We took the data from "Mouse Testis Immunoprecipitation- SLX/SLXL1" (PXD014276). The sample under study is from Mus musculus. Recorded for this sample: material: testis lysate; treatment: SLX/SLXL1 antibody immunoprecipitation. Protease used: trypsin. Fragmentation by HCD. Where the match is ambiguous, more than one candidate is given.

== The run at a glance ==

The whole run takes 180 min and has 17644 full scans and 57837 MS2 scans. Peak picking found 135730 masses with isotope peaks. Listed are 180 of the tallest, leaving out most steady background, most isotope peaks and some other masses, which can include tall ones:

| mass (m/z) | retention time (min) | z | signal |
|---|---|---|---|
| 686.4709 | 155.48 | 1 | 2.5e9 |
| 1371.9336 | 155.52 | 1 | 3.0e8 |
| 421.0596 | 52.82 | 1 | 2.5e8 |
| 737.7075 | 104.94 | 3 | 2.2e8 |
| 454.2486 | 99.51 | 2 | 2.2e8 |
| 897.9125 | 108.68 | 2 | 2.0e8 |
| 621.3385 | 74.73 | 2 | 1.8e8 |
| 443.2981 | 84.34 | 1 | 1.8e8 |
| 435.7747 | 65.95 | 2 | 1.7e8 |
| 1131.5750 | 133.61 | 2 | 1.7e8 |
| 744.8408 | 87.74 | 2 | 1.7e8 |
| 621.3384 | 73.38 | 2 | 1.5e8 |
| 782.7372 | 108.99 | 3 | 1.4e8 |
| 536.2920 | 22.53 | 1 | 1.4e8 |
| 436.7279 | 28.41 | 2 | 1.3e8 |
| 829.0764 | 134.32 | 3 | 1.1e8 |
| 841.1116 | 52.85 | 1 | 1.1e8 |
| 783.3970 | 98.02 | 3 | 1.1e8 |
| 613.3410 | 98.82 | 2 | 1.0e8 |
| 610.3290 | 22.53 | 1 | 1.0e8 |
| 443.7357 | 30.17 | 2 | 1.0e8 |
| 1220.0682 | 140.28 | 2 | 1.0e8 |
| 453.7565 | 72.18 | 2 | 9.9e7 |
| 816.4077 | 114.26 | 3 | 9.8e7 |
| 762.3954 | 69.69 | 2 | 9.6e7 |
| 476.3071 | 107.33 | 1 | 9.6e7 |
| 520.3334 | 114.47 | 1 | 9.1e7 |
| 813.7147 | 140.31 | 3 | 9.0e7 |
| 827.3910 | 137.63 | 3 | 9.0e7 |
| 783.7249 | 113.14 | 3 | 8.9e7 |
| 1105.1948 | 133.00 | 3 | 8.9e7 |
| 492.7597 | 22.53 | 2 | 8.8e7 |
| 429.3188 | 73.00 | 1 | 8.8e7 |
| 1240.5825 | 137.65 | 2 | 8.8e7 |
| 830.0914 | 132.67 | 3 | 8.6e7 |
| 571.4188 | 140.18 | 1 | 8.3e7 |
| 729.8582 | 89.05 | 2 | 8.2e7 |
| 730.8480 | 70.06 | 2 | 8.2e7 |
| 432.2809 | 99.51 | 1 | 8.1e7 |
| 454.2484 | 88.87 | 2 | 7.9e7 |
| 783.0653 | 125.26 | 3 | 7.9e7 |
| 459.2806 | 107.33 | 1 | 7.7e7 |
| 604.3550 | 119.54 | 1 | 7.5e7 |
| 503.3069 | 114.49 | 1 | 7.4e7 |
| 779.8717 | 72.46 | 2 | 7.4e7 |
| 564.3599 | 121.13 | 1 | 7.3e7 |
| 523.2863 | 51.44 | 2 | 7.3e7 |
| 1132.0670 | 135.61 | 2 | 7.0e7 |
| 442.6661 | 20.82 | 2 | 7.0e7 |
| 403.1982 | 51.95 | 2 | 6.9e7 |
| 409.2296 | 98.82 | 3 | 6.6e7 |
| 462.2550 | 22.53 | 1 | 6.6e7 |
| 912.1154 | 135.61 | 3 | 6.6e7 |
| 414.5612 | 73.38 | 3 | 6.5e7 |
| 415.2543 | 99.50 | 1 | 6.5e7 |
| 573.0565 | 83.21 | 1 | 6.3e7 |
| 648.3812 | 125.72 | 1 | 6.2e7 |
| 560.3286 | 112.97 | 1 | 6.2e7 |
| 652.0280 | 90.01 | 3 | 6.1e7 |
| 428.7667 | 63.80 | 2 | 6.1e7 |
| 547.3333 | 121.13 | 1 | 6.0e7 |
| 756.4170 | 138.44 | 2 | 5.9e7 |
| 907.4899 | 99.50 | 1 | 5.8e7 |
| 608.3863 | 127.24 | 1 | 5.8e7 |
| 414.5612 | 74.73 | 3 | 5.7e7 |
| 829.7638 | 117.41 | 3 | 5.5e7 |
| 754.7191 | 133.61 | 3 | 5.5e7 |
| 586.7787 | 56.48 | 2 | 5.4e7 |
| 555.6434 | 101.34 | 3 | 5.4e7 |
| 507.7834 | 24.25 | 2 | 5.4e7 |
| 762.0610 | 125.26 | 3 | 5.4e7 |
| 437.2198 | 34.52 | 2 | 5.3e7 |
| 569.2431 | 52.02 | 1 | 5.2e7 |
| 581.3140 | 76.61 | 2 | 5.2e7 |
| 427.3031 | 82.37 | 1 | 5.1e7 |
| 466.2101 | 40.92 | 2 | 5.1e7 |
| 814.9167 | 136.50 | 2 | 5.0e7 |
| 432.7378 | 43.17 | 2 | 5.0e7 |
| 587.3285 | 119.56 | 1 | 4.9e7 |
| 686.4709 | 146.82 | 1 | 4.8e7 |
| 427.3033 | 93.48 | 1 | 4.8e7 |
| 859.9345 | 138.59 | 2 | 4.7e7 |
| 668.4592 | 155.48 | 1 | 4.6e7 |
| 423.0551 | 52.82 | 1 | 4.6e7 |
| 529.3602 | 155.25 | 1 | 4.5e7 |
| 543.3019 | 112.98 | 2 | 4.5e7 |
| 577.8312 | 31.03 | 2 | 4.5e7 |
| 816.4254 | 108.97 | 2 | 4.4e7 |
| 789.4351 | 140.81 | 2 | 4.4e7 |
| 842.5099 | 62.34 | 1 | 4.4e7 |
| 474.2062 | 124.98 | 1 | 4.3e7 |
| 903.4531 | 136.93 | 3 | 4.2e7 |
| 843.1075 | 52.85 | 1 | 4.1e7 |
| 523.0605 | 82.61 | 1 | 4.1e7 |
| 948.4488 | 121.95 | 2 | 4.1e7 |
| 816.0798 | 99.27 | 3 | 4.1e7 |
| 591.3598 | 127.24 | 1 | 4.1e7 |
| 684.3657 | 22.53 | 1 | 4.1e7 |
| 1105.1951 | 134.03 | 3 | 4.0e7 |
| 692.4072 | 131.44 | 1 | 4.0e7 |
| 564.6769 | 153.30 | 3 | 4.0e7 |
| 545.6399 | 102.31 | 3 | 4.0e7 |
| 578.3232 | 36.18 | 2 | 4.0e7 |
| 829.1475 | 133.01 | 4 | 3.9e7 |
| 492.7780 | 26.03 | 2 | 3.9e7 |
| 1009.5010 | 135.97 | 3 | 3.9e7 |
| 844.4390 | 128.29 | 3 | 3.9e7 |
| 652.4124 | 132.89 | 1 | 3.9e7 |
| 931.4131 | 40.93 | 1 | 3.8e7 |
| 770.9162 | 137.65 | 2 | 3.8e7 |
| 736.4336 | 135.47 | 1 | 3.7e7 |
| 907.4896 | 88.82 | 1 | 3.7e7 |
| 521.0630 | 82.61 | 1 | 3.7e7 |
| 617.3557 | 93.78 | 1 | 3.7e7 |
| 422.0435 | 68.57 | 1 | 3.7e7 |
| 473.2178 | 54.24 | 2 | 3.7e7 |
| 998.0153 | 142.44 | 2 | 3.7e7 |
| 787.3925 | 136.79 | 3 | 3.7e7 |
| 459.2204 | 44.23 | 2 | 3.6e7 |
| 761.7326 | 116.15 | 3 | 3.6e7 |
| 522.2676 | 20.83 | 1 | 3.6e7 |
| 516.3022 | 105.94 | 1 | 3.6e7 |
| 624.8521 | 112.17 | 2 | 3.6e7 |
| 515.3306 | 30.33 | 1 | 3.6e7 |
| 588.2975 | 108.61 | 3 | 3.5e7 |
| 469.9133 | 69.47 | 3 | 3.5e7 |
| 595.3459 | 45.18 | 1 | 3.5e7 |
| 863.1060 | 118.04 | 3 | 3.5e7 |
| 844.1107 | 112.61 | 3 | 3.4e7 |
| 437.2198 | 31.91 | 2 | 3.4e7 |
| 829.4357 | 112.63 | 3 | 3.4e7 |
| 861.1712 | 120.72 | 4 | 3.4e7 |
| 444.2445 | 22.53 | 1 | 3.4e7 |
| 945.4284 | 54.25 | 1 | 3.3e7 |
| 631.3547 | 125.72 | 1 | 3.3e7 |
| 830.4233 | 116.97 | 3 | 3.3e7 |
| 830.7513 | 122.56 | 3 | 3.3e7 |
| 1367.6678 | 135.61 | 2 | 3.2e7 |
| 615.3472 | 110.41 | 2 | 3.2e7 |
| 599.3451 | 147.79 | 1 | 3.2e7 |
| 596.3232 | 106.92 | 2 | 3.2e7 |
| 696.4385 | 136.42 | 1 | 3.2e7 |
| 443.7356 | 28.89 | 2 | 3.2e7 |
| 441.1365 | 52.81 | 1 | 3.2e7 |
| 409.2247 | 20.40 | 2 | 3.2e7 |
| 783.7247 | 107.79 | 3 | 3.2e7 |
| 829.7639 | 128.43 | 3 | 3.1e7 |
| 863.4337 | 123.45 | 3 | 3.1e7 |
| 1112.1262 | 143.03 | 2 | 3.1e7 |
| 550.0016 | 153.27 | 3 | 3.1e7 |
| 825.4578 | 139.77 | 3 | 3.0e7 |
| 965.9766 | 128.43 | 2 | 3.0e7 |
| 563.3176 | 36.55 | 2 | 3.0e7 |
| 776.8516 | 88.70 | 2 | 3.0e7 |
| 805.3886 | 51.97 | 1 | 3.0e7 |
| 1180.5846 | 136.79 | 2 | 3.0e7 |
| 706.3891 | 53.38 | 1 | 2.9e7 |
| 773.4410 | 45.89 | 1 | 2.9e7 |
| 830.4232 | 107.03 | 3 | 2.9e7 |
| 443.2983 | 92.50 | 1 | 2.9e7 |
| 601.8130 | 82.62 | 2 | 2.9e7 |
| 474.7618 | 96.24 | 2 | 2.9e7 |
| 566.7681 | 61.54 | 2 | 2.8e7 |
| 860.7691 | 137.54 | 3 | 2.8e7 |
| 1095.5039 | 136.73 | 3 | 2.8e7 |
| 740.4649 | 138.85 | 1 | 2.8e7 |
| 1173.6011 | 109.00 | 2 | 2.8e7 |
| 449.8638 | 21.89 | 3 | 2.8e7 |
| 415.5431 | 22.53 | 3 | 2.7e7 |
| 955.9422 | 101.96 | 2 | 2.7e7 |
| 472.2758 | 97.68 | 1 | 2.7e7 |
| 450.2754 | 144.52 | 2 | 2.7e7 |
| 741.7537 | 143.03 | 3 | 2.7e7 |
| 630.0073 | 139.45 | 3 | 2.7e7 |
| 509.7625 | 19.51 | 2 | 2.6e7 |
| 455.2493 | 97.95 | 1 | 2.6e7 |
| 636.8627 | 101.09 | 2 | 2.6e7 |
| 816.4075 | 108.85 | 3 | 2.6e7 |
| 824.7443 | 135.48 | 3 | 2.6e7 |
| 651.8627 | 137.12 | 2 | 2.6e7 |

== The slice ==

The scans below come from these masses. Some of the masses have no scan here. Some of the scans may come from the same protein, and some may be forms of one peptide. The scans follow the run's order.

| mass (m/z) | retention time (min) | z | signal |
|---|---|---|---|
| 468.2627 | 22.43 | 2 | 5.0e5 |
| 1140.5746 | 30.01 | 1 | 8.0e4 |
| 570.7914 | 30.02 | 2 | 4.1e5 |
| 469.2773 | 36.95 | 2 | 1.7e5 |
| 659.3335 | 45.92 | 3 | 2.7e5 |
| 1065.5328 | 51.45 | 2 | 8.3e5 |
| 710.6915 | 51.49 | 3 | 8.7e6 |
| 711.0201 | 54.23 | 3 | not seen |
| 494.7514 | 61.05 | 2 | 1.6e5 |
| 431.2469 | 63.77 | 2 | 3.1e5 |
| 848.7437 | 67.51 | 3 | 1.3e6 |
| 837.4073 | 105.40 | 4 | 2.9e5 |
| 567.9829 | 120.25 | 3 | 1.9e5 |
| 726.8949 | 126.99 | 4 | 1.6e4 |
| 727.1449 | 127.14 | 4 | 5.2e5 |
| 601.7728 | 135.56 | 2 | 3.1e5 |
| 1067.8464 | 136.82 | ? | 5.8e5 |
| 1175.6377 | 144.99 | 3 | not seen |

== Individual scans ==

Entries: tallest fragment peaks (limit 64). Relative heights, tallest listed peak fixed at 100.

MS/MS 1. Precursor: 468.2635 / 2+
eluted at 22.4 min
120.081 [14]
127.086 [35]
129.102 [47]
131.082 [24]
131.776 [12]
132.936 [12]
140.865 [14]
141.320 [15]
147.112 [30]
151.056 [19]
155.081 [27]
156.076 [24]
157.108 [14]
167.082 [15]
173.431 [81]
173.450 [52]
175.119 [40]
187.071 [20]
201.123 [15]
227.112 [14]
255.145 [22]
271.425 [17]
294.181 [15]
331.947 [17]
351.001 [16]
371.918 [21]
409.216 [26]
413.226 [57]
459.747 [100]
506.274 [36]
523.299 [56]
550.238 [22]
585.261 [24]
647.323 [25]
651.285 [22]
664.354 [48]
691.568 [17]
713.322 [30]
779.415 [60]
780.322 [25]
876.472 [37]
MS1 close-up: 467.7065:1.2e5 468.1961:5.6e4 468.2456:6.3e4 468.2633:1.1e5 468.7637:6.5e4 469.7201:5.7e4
Hits:
1) RQQPPGPR, 95%
Protein: Y-box-binding protein 2 (Ybx2, Q9Z2C8)
Matched peaks:
- y1-H2O, 157.11
- y1, 175.12
- y2-NH3, 255.15
- y4-NH3, 409.22
- b3, 413.23
- prec-NH3++, 459.75
- y5-NH3, 506.27
- y5, 523.30
- b6-NH3, 647.32
- b6, 664.35
- y7, 779.42

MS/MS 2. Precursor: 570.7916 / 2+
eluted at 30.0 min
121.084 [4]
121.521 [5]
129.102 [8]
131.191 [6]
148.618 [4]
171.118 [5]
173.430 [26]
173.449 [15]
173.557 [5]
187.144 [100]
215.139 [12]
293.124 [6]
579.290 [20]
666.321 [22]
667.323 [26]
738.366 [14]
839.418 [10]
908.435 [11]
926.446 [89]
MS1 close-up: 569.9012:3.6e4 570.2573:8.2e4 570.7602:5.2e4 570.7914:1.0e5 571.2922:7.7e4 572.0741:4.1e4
Hits:
1) TISTASSASTSK, 90%
Protein: Golgi associated RAB2 interactor family member 4 (Garin4, B7XG49)
Matched peaks:
- y1-H2O, 129.10
- a2, 187.14
- b2, 215.14
- y7, 667.32
- y8, 738.37
- y9, 839.42
- y10-H2O, 908.44
- y10, 926.45

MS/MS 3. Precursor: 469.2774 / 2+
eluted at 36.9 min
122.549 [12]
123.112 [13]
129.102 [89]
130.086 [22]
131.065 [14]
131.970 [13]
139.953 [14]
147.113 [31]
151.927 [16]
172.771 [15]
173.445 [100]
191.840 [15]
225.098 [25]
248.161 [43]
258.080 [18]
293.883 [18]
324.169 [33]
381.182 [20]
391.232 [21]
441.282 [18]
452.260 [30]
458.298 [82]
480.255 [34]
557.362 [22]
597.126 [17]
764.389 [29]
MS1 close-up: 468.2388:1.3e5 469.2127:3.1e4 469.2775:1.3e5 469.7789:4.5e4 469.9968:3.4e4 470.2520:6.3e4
Hits:
1) GVSHVPITK, 99%
Protein: Golgi associated RAB2 interactor family member 4 (Garin4, B7XG49)
Matched peaks:
- a2, 129.10
- y1-NH3, 130.09
- y1, 147.11
- int SH, 225.10
- y2, 248.16
- int VSH, 324.17
- b4, 381.18
- y7++, 391.23
- a5, 452.26
- y4, 458.30
- b5, 480.26
- y5, 557.36

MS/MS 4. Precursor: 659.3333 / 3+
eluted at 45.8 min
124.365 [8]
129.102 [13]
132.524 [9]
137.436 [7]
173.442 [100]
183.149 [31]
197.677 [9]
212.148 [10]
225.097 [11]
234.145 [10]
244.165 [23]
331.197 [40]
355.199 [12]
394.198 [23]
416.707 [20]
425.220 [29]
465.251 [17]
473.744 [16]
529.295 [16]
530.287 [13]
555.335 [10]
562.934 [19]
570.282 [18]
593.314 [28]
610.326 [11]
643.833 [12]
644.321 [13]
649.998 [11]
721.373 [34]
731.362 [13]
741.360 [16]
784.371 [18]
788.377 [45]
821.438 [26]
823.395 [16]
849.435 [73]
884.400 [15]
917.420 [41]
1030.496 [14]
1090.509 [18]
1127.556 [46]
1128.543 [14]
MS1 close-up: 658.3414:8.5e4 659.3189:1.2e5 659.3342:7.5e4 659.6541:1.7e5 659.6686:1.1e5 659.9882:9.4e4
Hits:
1) RPPNQQQPIEGSDGVEPK, 99%
Protein: Y-box-binding protein 2 (Ybx2, Q9Z2C8)
Matched peaks:
- y1-H2O, 129.10
- y2, 244.17
- y3-H2O, 355.20
- b7-NH3++, 416.71
- b7++, 425.22
- b4, 465.25
- b8++, 473.74
- y5, 529.30
- b9++, 530.29
- b5, 593.31
- y6, 644.32
- b6, 721.37
- y7, 731.36
- y8, 788.38
- a7, 821.44
- b7, 849.44
- y9, 917.42
- y10, 1030.50
- y11, 1127.56

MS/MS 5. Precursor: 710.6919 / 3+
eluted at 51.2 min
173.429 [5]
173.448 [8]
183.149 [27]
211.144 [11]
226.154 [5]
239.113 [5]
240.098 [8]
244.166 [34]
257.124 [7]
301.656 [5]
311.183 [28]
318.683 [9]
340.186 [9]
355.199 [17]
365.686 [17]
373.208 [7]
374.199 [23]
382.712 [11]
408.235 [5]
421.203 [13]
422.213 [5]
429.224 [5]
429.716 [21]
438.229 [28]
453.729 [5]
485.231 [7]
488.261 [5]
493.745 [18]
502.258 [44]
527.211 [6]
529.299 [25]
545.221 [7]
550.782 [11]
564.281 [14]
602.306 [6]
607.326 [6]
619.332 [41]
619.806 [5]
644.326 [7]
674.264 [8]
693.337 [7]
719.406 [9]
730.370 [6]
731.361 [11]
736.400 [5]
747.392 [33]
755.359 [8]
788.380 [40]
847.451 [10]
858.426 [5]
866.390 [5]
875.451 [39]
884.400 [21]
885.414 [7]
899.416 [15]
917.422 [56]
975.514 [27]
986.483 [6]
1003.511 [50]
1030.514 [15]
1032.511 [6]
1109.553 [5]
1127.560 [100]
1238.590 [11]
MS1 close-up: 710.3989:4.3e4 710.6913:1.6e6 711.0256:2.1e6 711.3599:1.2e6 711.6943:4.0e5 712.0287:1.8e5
Relative to scan 4, the neutral mass is about 154.08 Da heavier. The peaks in common include scan 4's y2, y5, y6, y7, y8, y9, y10 and y11. Moved by the same mass, divided by the ion's charge: that scan's b4 to 619.33 (b6 here), b5 to 747.39 (b7 here), b6 to 875.45 (b8 here), b7 to 1003.51 (b9 here), b7++ to 502.26 (b9++ here).
Hits:
1) GPRPPNQQQPIEGSDGVEPK, 99%
Protein: Y-box-binding protein 2 (Ybx2, Q9Z2C8)
Matched peaks:
- int PI-CO, 183.15
- int PI, 211.14
- y2-H2O, 226.15
- y2, 244.17
- int QQ, 257.12
- b6-NH3++, 301.66
- b3, 311.18
- int PIE, 340.19
- y3-H2O, 355.20
- b7-NH3++, 365.69
- y3, 373.21
- b7++, 374.20
- b4, 408.24
- b8-H2O++, 429.22
- b8-NH3++, 429.72
- b8++, 438.23
- b5-NH3, 488.26
- b9-NH3++, 493.75
- b9++, 502.26
- y5, 529.30
- b10++, 550.78
- y11++, 564.28
- b6-NH3, 602.31
- b11++, 607.33
- b6, 619.33
- y6, 644.33
- int PPNQQQ, 693.34
- b7-NH3, 730.37
- y7, 731.36
- b7, 747.39
- y8, 788.38
- a8, 847.45
- b8-NH3, 858.43
- b8, 875.45
- y9-H2O, 899.42
- y9, 917.42
- a9, 975.51
- b9-NH3, 986.48
- b9, 1003.51
- y10, 1030.51
- y11-H2O, 1109.55
- y11, 1127.56
- y12-NH3, 1238.59

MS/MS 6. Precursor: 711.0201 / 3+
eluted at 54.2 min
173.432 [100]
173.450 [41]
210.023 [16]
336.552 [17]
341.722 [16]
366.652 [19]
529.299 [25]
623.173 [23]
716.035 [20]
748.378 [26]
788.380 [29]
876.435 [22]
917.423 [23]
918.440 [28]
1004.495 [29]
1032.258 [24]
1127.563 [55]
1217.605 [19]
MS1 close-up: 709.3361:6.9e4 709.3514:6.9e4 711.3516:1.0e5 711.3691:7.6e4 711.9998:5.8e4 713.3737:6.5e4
Against scan 5, this peptide measures about 0.98 Da heavier. Recurring here: scan 5's y5, y8, y9 and y11. Moved by the same mass: that scan's b7 to 748.38, b8 to 876.44, b9 to 1004.50.
Hits:
1) GPRPPN[+0.9840]QQQPIEGSDGVEPK, 65%
2) GPRPPNQ[+0.9840]QQPIEGSDGVEPK, 15%
3) something unlisted, 20%
Positional isomers that this scan does not fully resolve.
Protein: Y-box-binding protein 2 (Ybx2, Q9Z2C8), if the peptide is right
Matched peaks (top candidate):
- y5, 529.30
- b7, 748.38
- y8, 788.38
- b8, 876.44
- y9, 917.42
- b9, 1004.50
- y11, 1127.56

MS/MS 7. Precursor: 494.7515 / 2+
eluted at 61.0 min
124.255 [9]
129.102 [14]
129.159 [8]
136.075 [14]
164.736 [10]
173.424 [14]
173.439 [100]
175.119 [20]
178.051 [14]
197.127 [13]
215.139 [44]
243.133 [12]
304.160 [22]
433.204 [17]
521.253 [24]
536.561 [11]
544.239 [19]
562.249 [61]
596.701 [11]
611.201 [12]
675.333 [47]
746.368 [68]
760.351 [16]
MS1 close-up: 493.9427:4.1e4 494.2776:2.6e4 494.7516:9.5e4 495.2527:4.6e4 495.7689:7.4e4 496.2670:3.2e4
Hits:
1) ELALEEER, 99%
Protein: Beclin-1 (Becn1, O88597)
Matched peaks:
- y1, 175.12
- a2, 215.14
- b2, 243.13
- y2, 304.16
- y3, 433.20
- y4-H2O, 544.24
- y4, 562.25
- y5, 675.33
- y6, 746.37

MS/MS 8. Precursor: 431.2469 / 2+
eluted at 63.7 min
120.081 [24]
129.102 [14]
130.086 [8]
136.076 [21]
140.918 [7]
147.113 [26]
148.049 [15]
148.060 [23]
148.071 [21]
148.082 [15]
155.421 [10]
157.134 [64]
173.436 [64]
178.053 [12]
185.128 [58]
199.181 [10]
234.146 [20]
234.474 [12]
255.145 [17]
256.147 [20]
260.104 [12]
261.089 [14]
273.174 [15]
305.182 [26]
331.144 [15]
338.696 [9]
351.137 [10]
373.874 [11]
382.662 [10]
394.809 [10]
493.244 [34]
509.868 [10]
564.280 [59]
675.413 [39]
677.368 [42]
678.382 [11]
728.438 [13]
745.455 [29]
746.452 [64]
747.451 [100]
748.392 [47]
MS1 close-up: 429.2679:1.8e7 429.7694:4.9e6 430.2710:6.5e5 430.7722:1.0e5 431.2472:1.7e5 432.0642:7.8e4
Hits:
1) IALAGMASK, 99%
Protein: Golgi associated RAB2 interactor family member 4 (Garin4, B7XG49)
Matched peaks:
- y1-H2O, 129.10
- y1-NH3, 130.09
- y1, 147.11
- a2, 157.13
- b2, 185.13
- y2, 234.15
- int AGM, 260.10
- y3, 305.18
- int AGMA, 331.14
- y5, 493.24
- y6, 564.28
- y7, 677.37
- y8, 748.39

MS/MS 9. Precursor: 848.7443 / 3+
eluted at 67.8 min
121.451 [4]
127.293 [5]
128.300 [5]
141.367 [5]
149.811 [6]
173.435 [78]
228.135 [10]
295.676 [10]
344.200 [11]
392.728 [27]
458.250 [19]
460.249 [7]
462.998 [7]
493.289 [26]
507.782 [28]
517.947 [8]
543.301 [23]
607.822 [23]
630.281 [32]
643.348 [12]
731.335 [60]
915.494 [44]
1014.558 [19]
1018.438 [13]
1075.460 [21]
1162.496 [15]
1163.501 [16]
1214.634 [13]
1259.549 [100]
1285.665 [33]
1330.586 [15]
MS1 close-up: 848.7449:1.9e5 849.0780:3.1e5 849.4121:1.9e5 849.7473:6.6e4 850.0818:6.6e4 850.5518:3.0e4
Hits:
1) PRPAAPPPMVAEAPSGGTEPGSEGER, 99%
Protein: Y-box-binding protein 2 (Ybx2, Q9Z2C8)
Matched peaks:
- b6++, 295.68
- b7++, 344.20
- b8++, 392.73
- b9++, 458.25
- b5, 493.29
- b10++, 507.78
- b11++, 543.30
- b12++, 607.82
- y13++, 630.28
- b13++, 643.35
- y7, 731.34
- b9, 915.49
- b10, 1014.56
- y10, 1018.44
- y11, 1075.46
- y12, 1162.50
- y12 isotope, 1163.50
- b12, 1214.63
- y13, 1259.55
- b13, 1285.67
- y14, 1330.59

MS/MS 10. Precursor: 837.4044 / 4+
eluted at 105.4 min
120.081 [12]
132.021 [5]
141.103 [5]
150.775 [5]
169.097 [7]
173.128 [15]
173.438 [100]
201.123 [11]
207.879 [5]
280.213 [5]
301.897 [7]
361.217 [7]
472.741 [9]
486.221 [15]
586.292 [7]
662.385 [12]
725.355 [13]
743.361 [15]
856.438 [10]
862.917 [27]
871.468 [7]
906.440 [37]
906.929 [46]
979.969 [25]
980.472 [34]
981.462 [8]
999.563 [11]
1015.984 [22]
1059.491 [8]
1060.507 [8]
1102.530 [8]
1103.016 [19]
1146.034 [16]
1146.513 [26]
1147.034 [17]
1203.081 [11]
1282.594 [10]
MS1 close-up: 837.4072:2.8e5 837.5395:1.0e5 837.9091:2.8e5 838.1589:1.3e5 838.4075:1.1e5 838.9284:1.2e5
Hits:
1) SLPATTDVSAISSSAFSGGEETHDSHISTIVSR, 90%
Protein: Golgi associated RAB2 interactor family member 4 (Garin4, B7XG49)
Matched peaks:
- F immonium, 120.08
- a2, 173.13
- b2, 201.12
- y3, 361.22
- int PATTD, 486.22
- y6, 662.39
- y16++, 862.92
- y17++, 906.44
- y18++, 979.97
- y18++ isotope, 980.47
- y9, 999.56
- y21++, 1102.53
- y22++, 1146.03

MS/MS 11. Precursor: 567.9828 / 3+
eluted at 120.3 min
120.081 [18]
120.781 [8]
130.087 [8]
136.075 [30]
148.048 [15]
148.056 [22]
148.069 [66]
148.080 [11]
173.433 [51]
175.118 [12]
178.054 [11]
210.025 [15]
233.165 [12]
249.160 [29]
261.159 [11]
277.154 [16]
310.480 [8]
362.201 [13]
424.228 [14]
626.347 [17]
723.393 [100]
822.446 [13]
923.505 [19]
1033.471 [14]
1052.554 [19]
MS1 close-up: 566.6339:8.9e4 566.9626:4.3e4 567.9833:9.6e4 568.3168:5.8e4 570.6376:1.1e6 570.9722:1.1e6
Hits:
1) LYFLLETVPNSIHR, 99%
Protein: Coiled-coil domain-containing protein 175 (Ccdc175, E9PVB3)
Matched peaks:
- F immonium, 120.08
- Y immonium, 136.08
- y2-NH3++, 148.08
- y1, 175.12
- int FL-CO, 233.17
- a2, 249.16
- int FL, 261.16
- b2, 277.15
- y6++, 362.20
- b3, 424.23
- y5, 626.35
- y6, 723.39
- y7, 822.45
- y8, 923.51
- y9, 1052.55

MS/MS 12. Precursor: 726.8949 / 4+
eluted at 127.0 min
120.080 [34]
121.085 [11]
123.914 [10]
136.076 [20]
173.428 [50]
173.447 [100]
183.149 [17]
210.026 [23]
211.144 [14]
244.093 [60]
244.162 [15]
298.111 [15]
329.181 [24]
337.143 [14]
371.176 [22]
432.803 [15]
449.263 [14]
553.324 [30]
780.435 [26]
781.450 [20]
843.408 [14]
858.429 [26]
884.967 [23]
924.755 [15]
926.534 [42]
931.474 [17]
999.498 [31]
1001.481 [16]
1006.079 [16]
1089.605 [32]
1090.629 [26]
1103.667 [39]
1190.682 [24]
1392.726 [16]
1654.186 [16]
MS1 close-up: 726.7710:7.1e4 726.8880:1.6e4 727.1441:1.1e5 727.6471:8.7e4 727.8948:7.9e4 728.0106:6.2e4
Hits:
1) AGDLPLC[+57.0215]PASAPVLQHSSPLLNIIQHR, 90%
Protein: Ttll13 protein (Ttll13, A6H647)
Matched peaks:
- b3, 244.09
- int PLC[+57.0215], 371.18
- y4, 553.32
- y6, 780.44
- y16++, 926.53
- y20++, 1089.61
- y9, 1103.67
- y10, 1190.68

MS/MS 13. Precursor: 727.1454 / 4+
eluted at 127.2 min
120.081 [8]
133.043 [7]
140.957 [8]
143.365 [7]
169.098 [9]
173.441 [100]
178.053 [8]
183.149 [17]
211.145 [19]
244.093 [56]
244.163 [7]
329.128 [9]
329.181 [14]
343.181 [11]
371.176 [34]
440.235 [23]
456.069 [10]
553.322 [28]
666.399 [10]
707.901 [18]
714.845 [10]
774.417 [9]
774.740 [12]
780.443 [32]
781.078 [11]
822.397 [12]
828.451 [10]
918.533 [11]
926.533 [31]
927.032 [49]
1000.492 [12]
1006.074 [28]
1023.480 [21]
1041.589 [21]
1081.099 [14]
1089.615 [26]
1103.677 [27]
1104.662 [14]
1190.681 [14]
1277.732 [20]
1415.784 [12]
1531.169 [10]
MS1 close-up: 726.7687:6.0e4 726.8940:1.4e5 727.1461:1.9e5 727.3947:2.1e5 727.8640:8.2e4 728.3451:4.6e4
Hits:
1) AGDLPLC[+57.0215]PASAPVLQHSSPLLNIIQHR at M+1, 90%
Protein: Ttll13 protein (Ttll13, A6H647)
Matched peaks:
- C(cam) immonium, 133.04
- b3, 244.09
- int C[+57.0215]PA, 329.13
- int PLC[+57.0215], 371.18
- y3, 440.24
- y4, 553.32
- y5, 666.40
- y12++, 707.90
- y6, 780.44
- y16++, 926.53
- y16++ isotope, 927.03
- y20-NH3++, 1081.10
- y20++, 1089.62
- y9, 1103.68
- y10, 1190.68
- y11, 1277.73

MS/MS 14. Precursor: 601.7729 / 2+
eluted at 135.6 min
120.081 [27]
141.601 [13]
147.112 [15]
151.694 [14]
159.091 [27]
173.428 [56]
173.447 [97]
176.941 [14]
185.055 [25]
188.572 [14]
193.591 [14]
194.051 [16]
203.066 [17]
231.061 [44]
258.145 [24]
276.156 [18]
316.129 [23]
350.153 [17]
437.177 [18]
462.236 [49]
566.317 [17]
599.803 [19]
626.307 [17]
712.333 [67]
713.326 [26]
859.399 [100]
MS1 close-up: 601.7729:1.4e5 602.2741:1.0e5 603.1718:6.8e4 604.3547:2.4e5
Hits:
1) DDLFSYWEK, 99%
Protein: Golgi associated RAB2 interactor family member 4 (Garin4, B7XG49)
Matched peaks:
- F immonium, 120.08
- y1, 147.11
- W immonium, 159.09
- a2, 203.07
- b2, 231.06
- y2-H2O, 258.15
- y2, 276.16
- int WE, 316.13
- int YW, 350.15
- y3, 462.24
- y5, 712.33
- y6, 859.40

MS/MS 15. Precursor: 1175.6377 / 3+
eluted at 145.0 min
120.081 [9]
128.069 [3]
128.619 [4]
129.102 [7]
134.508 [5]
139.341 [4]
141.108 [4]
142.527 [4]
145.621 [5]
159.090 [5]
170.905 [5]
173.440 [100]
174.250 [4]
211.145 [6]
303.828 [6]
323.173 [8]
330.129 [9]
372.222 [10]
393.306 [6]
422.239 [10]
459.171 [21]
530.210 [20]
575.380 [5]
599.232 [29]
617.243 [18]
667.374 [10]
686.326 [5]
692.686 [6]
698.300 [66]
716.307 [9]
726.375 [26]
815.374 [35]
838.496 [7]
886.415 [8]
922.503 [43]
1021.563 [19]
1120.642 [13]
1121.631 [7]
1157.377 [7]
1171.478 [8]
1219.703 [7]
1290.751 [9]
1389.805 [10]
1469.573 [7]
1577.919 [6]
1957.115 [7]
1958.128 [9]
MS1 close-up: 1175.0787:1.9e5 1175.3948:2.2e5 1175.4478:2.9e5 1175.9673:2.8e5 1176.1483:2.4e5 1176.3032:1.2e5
Hits:
1) [+42.0106]-SEAEASVVATAAPAATVPATAAGVVAVVVPVPAGEPQK, 90%
Protein: Y-box-binding protein 2 (Ybx2, Q9Z2C8)
Matched peaks:
- y1-H2O, 129.10
- b3, 330.13
- y3, 372.22
- int PVPAG, 422.24
- b4, 459.17
- b5, 530.21
- b6-H2O, 599.23
- b6, 617.24
- b7-H2O, 698.30
- b7, 716.31
- y7, 726.38
- b8, 815.37
- b9, 886.42
- y9, 922.50
- y10, 1021.56
- y11, 1120.64
- y12, 1219.70
- y13, 1290.75
- y14, 1389.81
- y21, 1957.12
- y21 isotope, 1958.13

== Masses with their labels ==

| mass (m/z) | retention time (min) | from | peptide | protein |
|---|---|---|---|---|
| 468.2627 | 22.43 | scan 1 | RQQPPGPR | Ybx2 |
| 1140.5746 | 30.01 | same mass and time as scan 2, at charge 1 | TISTASSASTSK | Garin4 |
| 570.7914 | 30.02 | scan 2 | TISTASSASTSK | Garin4 |
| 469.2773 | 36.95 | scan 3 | GVSHVPITK | Garin4 |
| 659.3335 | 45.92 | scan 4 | RPPNQQQPIEGSDGVEPK | Ybx2 |
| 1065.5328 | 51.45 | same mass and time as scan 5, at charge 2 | GPRPPNQQQPIEGSDGVEPK | Ybx2 |
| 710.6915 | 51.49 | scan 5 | GPRPPNQQQPIEGSDGVEPK | Ybx2 |
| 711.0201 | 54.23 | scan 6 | GPRPPN[+0.9840]QQQPIEGSDGVEPK (uncertain) | Ybx2, if the peptide is right |
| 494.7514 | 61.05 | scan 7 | ELALEEER | Becn1 |
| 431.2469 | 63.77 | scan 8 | IALAGMASK | Garin4 |
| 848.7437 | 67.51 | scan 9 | PRPAAPPPMVAEAPSGGTEPGSEGER | Ybx2 |
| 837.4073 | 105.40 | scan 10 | SLPATTDVSAISSSAFSGGEETHDSHISTIVSR | Garin4 |
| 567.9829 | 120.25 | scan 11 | LYFLLETVPNSIHR | Ccdc175 |
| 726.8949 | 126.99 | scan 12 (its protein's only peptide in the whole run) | AGDLPLC[+57.0215]PASAPVLQHSSPLLNIIQHR | Ttll13 (rests on one peptide) |
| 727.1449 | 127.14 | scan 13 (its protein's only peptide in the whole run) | AGDLPLC[+57.0215]PASAPVLQHSSPLLNIIQHR at M+1 | Ttll13 (rests on one peptide) |
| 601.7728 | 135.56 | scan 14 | DDLFSYWEK | Garin4 |
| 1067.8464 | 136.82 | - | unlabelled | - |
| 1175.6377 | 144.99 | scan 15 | [+42.0106]-SEAEASVVATAAPAATVPATAAGVVAVVVPVPAGEPQK | Ybx2 |

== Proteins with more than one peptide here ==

- Scans 1, 4, 5, 9 and 15: 5 peptides of Y-box-binding protein 2 (Ybx2, Q9Z2C8). These scans cover residues 2-39, 189-214, 239-258 and 331-338 of its 360 residues. Scan 6 may belong here too.
- Scans 2, 3, 8, 10 and 14: 5 peptides of Golgi associated RAB2 interactor family member 4 (Garin4, B7XG49). These scans cover residues 169-177, 236-268, 343-351, 484-492 and 503-514 of its 585 residues.